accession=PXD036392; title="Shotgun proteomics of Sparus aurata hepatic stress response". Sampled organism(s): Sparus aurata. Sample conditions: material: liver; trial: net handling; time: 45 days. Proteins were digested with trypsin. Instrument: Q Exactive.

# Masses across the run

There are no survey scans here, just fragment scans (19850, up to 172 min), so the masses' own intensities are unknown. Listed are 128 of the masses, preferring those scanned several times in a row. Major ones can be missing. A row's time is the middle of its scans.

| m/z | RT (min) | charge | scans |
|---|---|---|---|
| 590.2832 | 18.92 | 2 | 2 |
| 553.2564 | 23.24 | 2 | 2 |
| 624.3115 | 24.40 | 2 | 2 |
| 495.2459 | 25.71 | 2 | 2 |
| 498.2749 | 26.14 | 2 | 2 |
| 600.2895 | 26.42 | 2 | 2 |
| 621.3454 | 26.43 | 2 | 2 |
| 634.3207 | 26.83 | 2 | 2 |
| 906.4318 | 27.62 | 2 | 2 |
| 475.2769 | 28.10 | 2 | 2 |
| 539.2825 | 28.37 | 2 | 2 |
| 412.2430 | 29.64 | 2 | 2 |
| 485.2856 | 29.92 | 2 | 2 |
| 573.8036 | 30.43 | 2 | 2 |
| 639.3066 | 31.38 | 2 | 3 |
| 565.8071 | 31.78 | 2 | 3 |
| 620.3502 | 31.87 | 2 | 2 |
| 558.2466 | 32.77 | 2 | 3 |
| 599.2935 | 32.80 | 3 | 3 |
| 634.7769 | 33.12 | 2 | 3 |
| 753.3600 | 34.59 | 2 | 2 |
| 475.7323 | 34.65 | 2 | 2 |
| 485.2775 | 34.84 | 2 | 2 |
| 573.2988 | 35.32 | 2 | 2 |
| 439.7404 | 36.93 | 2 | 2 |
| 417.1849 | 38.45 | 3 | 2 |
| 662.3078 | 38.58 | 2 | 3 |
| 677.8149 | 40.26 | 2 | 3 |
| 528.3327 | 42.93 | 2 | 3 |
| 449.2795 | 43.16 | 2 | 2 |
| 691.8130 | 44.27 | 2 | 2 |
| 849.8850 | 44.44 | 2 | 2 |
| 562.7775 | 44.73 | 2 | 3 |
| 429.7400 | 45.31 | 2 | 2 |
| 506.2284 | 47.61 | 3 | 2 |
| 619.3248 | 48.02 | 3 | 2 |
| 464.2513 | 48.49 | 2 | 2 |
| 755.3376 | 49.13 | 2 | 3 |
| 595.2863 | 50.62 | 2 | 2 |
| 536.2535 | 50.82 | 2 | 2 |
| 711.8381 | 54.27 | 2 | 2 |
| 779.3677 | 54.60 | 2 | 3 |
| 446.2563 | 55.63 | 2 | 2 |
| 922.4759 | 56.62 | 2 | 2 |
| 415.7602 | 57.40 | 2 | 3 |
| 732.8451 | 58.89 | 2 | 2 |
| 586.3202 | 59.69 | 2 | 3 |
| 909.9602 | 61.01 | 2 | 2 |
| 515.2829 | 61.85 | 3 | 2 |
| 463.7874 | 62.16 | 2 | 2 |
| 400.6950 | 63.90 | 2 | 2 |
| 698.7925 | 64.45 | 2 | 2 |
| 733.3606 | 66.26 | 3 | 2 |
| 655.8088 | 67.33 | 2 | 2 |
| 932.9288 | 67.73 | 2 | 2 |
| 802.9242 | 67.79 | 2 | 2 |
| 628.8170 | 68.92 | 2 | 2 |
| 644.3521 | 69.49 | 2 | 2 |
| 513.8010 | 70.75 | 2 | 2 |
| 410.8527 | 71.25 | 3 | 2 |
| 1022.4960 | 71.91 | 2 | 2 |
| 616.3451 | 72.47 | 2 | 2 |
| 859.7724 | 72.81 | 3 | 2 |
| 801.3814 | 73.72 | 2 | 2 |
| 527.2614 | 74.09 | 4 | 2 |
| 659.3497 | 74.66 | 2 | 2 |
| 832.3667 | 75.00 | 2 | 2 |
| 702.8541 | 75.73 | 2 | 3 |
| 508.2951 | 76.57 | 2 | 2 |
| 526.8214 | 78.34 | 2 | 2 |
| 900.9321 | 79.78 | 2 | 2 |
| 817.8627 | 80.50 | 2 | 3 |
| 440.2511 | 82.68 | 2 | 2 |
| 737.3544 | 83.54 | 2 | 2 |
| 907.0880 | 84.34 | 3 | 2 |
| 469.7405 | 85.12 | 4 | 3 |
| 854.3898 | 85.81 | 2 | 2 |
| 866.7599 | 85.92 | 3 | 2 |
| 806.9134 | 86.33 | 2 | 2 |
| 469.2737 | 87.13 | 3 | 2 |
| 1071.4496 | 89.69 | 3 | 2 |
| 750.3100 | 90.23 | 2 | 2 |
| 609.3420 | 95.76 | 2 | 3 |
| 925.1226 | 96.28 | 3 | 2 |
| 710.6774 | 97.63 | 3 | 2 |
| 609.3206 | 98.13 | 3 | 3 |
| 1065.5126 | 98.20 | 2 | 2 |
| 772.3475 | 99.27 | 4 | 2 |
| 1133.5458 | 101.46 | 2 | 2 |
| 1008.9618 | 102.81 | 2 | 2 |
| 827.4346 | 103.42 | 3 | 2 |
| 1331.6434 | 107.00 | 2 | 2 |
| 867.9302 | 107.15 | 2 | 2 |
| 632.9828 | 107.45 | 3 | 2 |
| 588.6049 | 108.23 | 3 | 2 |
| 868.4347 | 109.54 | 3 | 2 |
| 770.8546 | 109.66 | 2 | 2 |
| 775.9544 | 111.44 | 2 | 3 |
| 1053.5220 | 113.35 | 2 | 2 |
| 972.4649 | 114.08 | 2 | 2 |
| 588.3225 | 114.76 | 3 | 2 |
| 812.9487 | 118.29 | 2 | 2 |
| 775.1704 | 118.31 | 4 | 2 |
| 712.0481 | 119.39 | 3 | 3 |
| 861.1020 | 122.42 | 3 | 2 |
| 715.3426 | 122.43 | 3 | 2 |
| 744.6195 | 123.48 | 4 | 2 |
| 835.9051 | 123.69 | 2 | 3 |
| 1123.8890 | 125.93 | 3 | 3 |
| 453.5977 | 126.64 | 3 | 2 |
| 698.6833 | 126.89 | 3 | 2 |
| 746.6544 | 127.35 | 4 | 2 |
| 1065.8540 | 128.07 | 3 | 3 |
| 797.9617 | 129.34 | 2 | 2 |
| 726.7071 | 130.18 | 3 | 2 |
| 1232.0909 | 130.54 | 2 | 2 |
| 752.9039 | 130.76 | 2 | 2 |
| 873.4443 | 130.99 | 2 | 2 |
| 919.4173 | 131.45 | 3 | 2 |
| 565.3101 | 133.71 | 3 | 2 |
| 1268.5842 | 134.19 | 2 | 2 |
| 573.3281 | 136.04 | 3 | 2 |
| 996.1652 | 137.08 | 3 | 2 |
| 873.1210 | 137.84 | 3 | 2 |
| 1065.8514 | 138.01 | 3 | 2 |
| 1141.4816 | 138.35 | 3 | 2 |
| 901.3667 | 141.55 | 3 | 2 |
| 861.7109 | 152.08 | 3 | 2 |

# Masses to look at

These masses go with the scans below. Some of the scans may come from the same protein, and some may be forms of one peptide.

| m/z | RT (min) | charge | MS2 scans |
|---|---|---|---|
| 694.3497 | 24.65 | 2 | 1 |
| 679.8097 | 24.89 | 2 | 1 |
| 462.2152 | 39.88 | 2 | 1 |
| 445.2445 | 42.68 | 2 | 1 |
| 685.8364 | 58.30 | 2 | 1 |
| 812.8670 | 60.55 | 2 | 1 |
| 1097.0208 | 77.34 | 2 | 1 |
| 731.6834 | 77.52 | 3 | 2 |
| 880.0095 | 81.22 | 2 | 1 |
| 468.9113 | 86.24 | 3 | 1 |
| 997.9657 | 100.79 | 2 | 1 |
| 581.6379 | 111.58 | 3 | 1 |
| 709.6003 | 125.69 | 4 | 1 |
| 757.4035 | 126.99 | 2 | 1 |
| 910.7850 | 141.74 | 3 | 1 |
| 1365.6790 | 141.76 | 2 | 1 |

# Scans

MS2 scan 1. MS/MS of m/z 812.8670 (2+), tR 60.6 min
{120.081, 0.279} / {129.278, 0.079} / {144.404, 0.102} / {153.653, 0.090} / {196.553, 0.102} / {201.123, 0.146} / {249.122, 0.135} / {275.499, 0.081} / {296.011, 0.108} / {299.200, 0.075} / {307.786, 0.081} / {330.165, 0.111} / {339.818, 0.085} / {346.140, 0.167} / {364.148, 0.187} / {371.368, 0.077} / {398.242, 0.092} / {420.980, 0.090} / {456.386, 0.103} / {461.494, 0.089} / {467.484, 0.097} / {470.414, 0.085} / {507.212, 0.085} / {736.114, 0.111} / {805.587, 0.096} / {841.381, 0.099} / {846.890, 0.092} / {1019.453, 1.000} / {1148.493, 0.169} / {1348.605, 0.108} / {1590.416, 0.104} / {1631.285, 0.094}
Shortlist:
1. FESLEPEMNSQASR [high, 90%]
Source protein: Spectrin beta chain (SPTBN1, A0A671WI59)
Marked peaks: 1019.453: y9+, 1148.493: y10+, 1348.605: y12+, 364.148: b3+, 346.140: b3-H2O+, 249.122: a2+, 201.123: SL internal, 330.165: ESL internal, 120.081: F immonium

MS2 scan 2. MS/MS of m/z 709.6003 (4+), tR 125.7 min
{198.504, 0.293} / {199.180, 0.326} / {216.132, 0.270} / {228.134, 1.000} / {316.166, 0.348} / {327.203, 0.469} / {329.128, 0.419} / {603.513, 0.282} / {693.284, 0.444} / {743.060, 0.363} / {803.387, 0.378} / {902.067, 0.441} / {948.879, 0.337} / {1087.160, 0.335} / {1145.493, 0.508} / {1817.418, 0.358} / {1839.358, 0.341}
Shortlist:
1. INVLC[+57.0215]PAFVDTPLLHSVEHEDNMGK [low, 60%]
Source protein: 15-hydroxyprostaglandin dehydrogenase [NAD(+)] (hpgd, A0A671U0X7), if the peptide is right
Marked peaks: 693.284: y6+, 1145.493: y10+, 803.387: y14++, 228.134: b2+, 327.203: b3+, 316.166: PAF internal, 329.128: C[+57.0215]PA internal

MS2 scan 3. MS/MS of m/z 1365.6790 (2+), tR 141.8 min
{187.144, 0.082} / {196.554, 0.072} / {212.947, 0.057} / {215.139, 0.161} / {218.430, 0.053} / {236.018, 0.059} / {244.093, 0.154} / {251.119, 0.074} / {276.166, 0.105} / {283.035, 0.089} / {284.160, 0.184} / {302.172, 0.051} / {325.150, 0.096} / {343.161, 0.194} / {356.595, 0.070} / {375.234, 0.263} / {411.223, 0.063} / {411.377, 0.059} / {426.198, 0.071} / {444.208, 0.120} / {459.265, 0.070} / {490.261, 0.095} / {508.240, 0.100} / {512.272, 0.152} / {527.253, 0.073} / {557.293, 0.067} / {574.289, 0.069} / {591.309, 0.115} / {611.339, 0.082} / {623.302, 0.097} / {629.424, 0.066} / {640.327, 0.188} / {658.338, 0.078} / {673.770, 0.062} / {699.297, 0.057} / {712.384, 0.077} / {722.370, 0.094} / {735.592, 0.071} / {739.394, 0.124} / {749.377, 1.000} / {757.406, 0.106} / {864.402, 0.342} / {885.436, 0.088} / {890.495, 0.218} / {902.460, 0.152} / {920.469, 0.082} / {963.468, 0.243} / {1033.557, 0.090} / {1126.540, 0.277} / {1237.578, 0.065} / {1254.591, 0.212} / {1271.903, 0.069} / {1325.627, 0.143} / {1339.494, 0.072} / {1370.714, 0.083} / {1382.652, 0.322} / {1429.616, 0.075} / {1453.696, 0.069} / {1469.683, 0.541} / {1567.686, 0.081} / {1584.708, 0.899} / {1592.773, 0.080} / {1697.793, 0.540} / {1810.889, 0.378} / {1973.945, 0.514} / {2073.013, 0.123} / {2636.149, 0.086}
Shortlist:
1. TLSLNEVYLIDSGAQYVDGTTDVTR [very high, 99%]
Source protein: Xaa-Pro aminopeptidase 1 (XPNPEP1, A0A671WIK1)
Marked peaks: 276.166: y2+, 375.234: y3+, 490.261: y4+, 591.309: y5+, 749.377: y7+, 864.402: y8+, 963.468: y9+, 1126.540: y10+, 1254.591: y11+, 1325.627: y12+, 1382.652: y13+, 1469.683: y14+, 1584.708: y15+, 1697.793: y16+, 1810.889: y17+, 1973.945: y18+, 2073.013: y19+, 215.139: b2+, 302.172: b3+, 658.338: b6+, 757.406: b7+, 920.469: b8+, 1033.557: b9+, 1237.578: y11-NH3+, 1567.686: y15-NH3+, 284.160: b3-H2O+, 512.272: b5-NH3+, 640.327: b6-H2O+, 739.394: b7-H2O+, 902.460: b8-H2O+, 187.144: a2+, 244.093: NE internal, 325.150: NEV-H2O internal, 343.161: NEV internal, 444.208: SLNE internal

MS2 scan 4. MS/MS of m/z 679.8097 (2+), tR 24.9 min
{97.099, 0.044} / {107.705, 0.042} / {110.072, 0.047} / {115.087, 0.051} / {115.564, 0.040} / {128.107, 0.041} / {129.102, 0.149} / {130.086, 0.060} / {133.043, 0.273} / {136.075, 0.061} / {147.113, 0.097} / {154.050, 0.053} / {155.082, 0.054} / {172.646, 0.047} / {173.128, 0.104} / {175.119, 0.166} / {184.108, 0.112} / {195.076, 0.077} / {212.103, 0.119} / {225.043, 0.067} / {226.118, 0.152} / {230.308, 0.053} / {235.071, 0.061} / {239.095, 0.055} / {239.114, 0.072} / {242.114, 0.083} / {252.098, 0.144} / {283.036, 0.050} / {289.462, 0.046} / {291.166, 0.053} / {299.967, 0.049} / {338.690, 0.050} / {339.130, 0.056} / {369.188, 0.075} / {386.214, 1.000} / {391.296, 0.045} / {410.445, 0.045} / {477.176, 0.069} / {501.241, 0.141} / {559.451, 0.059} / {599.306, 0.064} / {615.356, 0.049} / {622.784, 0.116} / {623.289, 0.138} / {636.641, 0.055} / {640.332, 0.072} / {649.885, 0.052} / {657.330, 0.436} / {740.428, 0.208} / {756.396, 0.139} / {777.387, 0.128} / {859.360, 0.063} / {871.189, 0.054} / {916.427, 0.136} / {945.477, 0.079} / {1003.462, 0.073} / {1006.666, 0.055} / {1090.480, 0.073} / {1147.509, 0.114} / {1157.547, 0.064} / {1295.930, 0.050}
Shortlist:
1. NPGSSC[+57.0215]VGVDPNR [very high, 99%]
Source protein: Carboxypeptidase A1 (CPA1, A0A671V097)
Marked peaks: 175.119: y1+, 386.214: y3+, 501.241: y4+, 657.330: y6+, 756.396: y7+, 916.427: y8+, 1003.462: y9+, 1090.480: y10+, 1147.509: y11+, 622.784: y12++, 212.103: b2+, 369.188: y3-NH3+, 195.076: b2-NH3+, 252.098: b3-NH3+, 339.130: b4-NH3+, 184.108: a2+, 155.082: PG internal, 242.114: PGS internal, 133.043: C(cam) immonium, 623.289: y12++ 13C

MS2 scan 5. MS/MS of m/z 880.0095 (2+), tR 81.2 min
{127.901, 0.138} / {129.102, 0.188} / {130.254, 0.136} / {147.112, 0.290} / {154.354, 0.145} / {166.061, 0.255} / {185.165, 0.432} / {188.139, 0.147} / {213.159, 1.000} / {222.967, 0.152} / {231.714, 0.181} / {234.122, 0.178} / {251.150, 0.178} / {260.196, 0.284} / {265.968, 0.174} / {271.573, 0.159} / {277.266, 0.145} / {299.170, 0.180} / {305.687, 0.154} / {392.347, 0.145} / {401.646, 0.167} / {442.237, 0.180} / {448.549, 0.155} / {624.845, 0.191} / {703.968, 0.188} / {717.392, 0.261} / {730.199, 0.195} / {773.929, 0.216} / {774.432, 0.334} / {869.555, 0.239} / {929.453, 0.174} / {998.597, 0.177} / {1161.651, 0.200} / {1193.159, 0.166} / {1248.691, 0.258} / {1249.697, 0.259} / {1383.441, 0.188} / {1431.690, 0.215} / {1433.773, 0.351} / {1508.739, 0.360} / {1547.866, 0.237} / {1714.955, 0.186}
Shortlist:
1. IVIGQSYEGRPLSVLK [very high, 99%]
Source protein: Carboxypeptidase A1 (CPA1, A0A671V097)
Marked peaks: 147.112: y1+, 260.196: y2+, 869.555: y8+, 998.597: y9+, 1161.651: y10+, 1248.691: y11+, 624.845: y11++, 1433.773: y13+, 717.392: y13++, 773.929: y14++, 213.159: b2+, 129.102: y1-H2O+, 185.165: a2+, 299.170: IGQ internal, 774.432: y14++ 13C, 1249.697: y11+ 13C

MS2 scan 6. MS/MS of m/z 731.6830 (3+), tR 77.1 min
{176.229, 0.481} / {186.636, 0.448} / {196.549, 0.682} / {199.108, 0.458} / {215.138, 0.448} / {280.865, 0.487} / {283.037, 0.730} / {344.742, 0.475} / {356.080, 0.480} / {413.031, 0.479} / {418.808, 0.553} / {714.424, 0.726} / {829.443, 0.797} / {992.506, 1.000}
Shortlist:
1. LTTDAGHNNNYYDLAQNLR [low, 60%]
Source protein: Fibrinogen alpha chain (fga, A0A671UFZ0), if the peptide is right
Marked peaks: 714.424: y6+, 829.443: y7+, 992.506: y8+, 215.138: b2+

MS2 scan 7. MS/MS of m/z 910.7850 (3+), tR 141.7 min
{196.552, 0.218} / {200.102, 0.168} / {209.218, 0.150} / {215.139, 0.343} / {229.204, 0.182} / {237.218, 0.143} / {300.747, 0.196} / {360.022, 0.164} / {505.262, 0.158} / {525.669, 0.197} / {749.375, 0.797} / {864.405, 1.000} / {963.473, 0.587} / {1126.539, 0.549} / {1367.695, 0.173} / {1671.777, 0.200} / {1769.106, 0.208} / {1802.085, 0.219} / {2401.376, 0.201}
The same neutral mass as scan 3, at another charge and at about the same time. The peaks in common include that scan's b2+, y7+, y8+, y9+ and y10+.
Shortlist:
1. TLSLNEVYLIDSGAQYVDGTTDVTR [low, 60%]
Source protein: Xaa-Pro aminopeptidase 1 (XPNPEP1, A0A671WIK1), if the peptide is right
Marked peaks: 749.375: y7+, 864.405: y8+, 963.473: y9+, 1126.539: y10+, 215.139: b2+, 200.102: AQ internal, 505.262: EVYL internal

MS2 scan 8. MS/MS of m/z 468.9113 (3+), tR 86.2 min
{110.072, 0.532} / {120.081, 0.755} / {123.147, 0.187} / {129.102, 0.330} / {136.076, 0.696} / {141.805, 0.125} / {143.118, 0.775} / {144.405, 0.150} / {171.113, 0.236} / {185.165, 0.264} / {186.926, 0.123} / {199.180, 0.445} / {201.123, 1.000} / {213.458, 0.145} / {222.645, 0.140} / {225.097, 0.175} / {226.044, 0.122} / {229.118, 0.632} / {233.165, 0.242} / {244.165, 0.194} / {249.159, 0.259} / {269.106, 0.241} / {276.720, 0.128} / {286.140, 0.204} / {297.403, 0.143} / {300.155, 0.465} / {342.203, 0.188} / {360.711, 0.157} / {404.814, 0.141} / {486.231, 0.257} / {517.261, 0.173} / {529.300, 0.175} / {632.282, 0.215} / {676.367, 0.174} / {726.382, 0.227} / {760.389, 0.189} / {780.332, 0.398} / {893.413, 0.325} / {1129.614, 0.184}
Shortlist:
1. VADLLLYMHSKD [high, 90%]
Source protein: Glyceraldehyde-3-phosphate dehydrogenase (GAPDHS, A0A671WFH9)
Marked peaks: 486.231: y4+, 780.332: y6+, 893.413: y7+, 171.113: b2+, 286.140: b3+, 143.118: a2+, 300.155: ADL internal, 342.203: DLL internal, 110.072: H immonium, 136.076: Y immonium

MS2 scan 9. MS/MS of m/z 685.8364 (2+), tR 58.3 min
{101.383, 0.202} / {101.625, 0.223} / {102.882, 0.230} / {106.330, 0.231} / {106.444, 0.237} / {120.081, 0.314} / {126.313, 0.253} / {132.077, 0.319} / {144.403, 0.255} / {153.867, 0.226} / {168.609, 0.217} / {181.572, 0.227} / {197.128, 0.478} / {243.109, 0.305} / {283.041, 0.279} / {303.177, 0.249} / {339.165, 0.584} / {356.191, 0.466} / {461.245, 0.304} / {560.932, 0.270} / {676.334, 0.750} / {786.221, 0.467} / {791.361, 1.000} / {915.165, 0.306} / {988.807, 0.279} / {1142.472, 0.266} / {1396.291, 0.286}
Shortlist:
1. [-17.0265]-QINQLDSQSAQR [high, 90%]
Source protein: Fibrinogen alpha chain (fga, A0A671UFZ0)
Marked peaks: 303.177: y2+, 461.245: y4+, 676.334: y6+, 791.361: y7+, 339.165: b3+, 197.128: a2+, 356.191: INQ internal

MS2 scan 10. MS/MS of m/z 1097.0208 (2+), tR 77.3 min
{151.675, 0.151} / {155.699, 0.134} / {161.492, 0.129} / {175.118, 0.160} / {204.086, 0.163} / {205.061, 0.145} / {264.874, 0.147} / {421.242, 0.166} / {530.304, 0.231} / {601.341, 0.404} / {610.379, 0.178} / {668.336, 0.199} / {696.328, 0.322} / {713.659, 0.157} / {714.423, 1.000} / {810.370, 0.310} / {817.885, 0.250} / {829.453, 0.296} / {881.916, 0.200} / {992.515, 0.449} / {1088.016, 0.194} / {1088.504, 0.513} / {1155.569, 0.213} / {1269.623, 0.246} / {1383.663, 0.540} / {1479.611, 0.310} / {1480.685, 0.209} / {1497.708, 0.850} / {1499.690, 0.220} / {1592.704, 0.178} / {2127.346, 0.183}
Shortlist:
1. LTTDAGHNNNYYDLAQNLR [very high, 99%]
Source protein: Fibrinogen alpha chain (fga, A0A671UFZ0)
Marked peaks: 175.118: y1+, 530.304: y4+, 601.341: y5+, 714.423: y6+, 829.453: y7+, 992.515: y8+, 1155.569: y9+, 1269.623: y10+, 1383.663: y11+, 1497.708: y12+, 817.885: y13++, 881.916: y15++, 696.328: b7+, 810.370: b8+, 1479.611: b13+, 1592.704: b14+, 1480.685: y12-NH3+, 668.336: a7+, 1088.016: parent-H2O++, 1088.504: parent-NH3++

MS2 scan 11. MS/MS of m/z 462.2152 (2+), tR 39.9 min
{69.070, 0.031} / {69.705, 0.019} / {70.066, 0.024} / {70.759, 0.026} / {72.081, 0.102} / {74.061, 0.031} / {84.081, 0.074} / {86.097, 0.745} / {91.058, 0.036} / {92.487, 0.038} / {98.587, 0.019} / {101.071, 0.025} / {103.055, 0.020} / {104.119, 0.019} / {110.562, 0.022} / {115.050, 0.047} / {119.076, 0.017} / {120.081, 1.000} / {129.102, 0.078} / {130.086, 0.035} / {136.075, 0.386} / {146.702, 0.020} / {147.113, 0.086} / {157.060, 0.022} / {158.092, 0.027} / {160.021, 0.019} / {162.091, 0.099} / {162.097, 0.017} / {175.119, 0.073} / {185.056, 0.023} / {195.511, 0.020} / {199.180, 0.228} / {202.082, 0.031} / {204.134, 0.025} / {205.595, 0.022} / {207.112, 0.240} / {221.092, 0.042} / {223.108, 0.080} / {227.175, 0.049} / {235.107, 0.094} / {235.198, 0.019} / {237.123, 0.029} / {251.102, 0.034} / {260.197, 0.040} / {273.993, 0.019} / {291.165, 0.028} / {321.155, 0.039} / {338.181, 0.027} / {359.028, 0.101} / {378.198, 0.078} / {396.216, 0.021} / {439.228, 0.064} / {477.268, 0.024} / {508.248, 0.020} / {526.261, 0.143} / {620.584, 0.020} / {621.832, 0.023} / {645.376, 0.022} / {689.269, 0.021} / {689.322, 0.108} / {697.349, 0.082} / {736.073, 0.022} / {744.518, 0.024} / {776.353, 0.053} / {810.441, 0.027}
Shortlist:
1. FSYSTYR [very high, 99%]
Source protein: 5-hydroxyisourate hydrolase (LOC115580264, A0A671UUY3)
Marked peaks: 175.119: y1+, 338.181: y2+, 439.228: y3+, 526.261: y4+, 689.322: y5+, 776.353: y6+, 235.107: b2+, 158.092: y1-NH3+, 321.155: y2-NH3+, 508.248: y4-H2O+, 207.112: a2+, 223.108: SY-CO internal, 251.102: SY internal, 74.061: T immonium, 120.081: F immonium, 136.075: Y immonium
Likely also present: ILGYVSSGK, 2+, precursor 462.26. Ions: 147.113: y1+, 204.134: y2+, 227.175: b2+, 291.165: y3+, 378.198: y4+, 477.268: y5+, 697.349: y7+

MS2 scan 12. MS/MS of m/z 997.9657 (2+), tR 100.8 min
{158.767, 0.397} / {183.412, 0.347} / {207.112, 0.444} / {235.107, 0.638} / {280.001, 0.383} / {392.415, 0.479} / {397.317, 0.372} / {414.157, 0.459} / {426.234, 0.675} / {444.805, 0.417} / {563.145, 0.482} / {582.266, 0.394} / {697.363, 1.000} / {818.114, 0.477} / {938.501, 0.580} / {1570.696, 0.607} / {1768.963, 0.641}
Shortlist:
1. AYFGMEDGSVQIRDPPVN [low, 60%]
Source protein: Ribose-5-phosphate isomerase (RPIA, A0A671Y390), if the peptide is right
Marked peaks: 426.234: y4+, 697.363: y6+, 938.501: y8+, 235.107: b2+, 207.112: a2+

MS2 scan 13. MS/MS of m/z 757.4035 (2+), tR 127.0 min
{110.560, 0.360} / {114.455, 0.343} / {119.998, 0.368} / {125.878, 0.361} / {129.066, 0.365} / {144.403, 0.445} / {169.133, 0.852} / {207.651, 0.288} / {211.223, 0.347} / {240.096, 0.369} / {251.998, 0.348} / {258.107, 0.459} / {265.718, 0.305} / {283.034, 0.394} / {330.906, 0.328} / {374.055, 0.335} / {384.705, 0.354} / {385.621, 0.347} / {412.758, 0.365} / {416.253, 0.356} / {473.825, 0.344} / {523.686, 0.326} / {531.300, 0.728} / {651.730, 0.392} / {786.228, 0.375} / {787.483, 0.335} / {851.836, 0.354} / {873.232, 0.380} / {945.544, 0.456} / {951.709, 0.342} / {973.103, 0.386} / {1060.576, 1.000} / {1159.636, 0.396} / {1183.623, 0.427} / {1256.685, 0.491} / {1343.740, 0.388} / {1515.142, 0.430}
Shortlist:
1. EQPVDTSLIGWIR [high, 90%]
Source protein: 5-oxoprolinase, ATP-hydrolysing (OPLAH, A0A671WEW8)
Marked peaks: 531.300: y4+, 945.544: y8+, 1060.576: y9+, 1159.636: y10+, 1256.685: y11+, 258.107: b2+, 240.096: b2-H2O+

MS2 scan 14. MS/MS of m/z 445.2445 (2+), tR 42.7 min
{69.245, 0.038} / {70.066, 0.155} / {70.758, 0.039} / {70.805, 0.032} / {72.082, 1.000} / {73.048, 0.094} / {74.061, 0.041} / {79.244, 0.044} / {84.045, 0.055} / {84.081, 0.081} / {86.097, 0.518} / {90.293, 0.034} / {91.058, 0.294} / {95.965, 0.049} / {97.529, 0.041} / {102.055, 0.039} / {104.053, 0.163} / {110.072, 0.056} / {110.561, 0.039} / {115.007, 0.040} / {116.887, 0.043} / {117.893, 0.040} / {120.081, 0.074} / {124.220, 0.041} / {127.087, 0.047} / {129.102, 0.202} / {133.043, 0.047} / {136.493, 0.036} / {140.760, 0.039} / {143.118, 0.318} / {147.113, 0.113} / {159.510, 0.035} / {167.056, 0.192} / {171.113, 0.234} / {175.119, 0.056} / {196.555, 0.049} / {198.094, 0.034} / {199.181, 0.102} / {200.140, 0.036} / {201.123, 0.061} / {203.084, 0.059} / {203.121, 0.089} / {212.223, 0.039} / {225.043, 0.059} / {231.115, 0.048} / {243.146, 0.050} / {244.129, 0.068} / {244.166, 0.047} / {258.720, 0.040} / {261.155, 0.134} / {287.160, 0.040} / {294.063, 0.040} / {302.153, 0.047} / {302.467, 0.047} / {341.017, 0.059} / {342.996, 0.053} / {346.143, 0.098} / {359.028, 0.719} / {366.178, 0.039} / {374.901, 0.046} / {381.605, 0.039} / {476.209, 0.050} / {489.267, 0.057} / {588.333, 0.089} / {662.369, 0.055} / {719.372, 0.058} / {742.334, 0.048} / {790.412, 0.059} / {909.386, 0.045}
Shortlist:
1. VAMVDLNK [very high, 99%]
Source protein: 15-hydroxyprostaglandin dehydrogenase [NAD(+)] (hpgd, A0A671U0X7)
Marked peaks: 147.113: y1+, 261.155: y2+, 489.267: y4+, 588.333: y5+, 719.372: y6+, 790.412: y7+, 171.113: b2+, 302.153: b3+, 129.102: y1-H2O+, 243.146: y2-H2O+, 244.129: y2-NH3+, 143.118: a2+, 203.084: AM internal, 203.121: MV-CO internal, 231.115: MV internal, 346.143: MVD internal, 72.082: V immonium, 84.081: K-NH3 immonium, 86.097: L/I immonium, 104.053: M immonium

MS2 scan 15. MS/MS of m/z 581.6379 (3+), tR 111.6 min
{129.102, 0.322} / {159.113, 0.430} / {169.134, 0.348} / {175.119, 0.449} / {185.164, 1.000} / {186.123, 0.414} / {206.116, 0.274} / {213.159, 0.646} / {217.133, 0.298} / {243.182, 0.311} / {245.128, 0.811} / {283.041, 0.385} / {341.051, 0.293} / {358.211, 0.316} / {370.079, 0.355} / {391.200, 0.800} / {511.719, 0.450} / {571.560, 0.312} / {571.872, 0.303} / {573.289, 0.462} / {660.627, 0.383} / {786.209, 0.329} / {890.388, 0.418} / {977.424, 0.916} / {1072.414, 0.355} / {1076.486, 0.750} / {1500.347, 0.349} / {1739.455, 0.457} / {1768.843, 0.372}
Shortlist:
1. VLLQNVVSGMEHNFR [high, 90%]
Source protein: Metalloendopeptidase (LOC115580129, A0A671UKZ9)
Marked peaks: 175.119: y1+, 573.289: y4+, 890.388: y7+, 977.424: y8+, 1076.486: y9+, 213.159: b2+, 185.164: a2+

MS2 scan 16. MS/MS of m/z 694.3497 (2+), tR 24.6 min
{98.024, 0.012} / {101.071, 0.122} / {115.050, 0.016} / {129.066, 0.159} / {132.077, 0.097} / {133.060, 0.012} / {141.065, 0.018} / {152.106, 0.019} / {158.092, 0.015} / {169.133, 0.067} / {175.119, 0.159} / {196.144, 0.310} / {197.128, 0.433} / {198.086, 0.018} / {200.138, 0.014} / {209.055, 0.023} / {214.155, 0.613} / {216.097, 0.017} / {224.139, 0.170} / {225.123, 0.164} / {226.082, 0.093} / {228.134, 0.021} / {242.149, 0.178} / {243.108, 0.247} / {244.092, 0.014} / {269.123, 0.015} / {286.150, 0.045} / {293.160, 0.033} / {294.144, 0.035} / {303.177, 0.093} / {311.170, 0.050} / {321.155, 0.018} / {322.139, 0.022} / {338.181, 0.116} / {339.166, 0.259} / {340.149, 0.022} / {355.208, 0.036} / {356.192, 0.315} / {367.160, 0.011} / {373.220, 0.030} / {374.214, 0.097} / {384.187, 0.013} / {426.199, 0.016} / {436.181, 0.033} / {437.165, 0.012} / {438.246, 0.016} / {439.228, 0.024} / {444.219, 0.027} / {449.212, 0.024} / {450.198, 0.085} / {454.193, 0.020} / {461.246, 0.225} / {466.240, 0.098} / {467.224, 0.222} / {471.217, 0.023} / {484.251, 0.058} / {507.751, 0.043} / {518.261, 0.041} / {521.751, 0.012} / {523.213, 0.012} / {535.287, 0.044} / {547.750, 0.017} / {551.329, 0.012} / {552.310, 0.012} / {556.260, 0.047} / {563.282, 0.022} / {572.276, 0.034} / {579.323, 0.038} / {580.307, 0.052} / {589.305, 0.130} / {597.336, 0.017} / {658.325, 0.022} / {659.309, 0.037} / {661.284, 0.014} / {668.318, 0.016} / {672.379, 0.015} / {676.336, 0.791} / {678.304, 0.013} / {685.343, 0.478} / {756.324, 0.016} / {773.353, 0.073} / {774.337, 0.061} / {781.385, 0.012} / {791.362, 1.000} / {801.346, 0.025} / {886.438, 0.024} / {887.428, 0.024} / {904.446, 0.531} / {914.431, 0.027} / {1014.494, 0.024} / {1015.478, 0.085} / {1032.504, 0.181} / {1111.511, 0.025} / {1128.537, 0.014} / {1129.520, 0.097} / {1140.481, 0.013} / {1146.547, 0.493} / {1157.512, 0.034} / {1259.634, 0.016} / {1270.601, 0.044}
Compared with scan 9, the neutral mass is about 17.03 Da heavier. The peaks in common include scan 9's y2+, y4+, y6+ and y7+. Moved by the same mass: that scan's b3+ to 356.192.
Shortlist:
1. QINQLDSQSAQR [very high, 99%]
Source protein: Fibrinogen alpha chain (fga, A0A671UFZ0)
Marked peaks: 175.119: y1+, 303.177: y2+, 374.214: y3+, 461.246: y4+, 589.305: y5+, 676.336: y6+, 791.362: y7+, 904.446: y8+, 1032.504: y9+, 1146.547: y10+, 1259.634: y11+, 242.149: b2+, 356.192: b3+, 484.251: b4+, 597.336: b5+, 158.092: y1-NH3+, 286.150: y2-NH3+, 444.219: y4-NH3+, 572.276: y5-NH3+, 658.325: y6-H2O+, 659.309: y6-NH3+, 773.353: y7-H2O+, 774.337: y7-NH3+, 886.438: y8-H2O+, 887.428: y8-NH3+, 1015.478: y9-NH3+, 507.751: y9-H2O++, 1128.537: y10-H2O+, 1129.520: y10-NH3+, 224.139: b2-H2O+, 225.123: b2-NH3+, 338.181: b3-H2O+, 339.166: b3-NH3+, 466.240: b4-H2O+, 467.224: b4-NH3+, 579.323: b5-H2O+, 580.307: b5-NH3+, 781.385: b7-H2O+, 101.071: a1+, 214.155: a2+, 685.343: parent-H2O++, 198.086: SQ-H2O internal, 200.138: IN-CO internal, 216.097: SQ internal, 228.134: IN internal, 243.108: NQ internal, 471.217: NQLD internal

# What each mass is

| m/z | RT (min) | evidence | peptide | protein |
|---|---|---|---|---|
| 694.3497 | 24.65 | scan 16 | QINQLDSQSAQR | fga |
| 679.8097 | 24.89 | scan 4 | NPGSSC[+57.0215]VGVDPNR | CPA1 |
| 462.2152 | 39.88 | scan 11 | FSYSTYR | 5-hydroxyisourate hydrolase (A0A671UUY3) |
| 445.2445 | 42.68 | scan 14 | VAMVDLNK | hpgd |
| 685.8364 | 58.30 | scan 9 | [-17.0265]-QINQLDSQSAQR | fga |
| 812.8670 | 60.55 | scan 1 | FESLEPEMNSQASR | SPTBN1 |
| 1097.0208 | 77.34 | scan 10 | LTTDAGHNNNYYDLAQNLR | fga |
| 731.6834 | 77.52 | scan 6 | LTTDAGHNNNYYDLAQNLR (uncertain) | fga, if the peptide is right |
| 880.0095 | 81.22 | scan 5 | IVIGQSYEGRPLSVLK | CPA1 |
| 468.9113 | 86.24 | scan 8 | VADLLLYMHSKD | GAPDHS |
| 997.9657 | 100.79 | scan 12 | AYFGMEDGSVQIRDPPVN (uncertain) | RPIA, if the peptide is right |
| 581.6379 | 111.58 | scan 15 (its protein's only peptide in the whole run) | VLLQNVVSGMEHNFR | Metalloendopeptidase (A0A671UKZ9) (rests on one peptide) |
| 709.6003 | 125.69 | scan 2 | INVLC[+57.0215]PAFVDTPLLHSVEHEDNMGK (uncertain) | hpgd, if the peptide is right |
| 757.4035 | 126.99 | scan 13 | EQPVDTSLIGWIR | OPLAH |
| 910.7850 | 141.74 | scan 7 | TLSLNEVYLIDSGAQYVDGTTDVTR (uncertain) | XPNPEP1, if the peptide is right |
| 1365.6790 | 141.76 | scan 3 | TLSLNEVYLIDSGAQYVDGTTDVTR | XPNPEP1 |

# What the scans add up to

- Scans 4 and 5: 2 peptides of Carboxypeptidase A1 (CPA1, A0A671V097). These scans cover residues 160-175 and 256-268 of its 432 residues.
- Scans 9, 10 and 16: 2 peptides of Fibrinogen alpha chain (fga, A0A671UFZ0). These scans cover residues 143-161 and 229-240 of its 723 residues. Scan 6 may belong here too.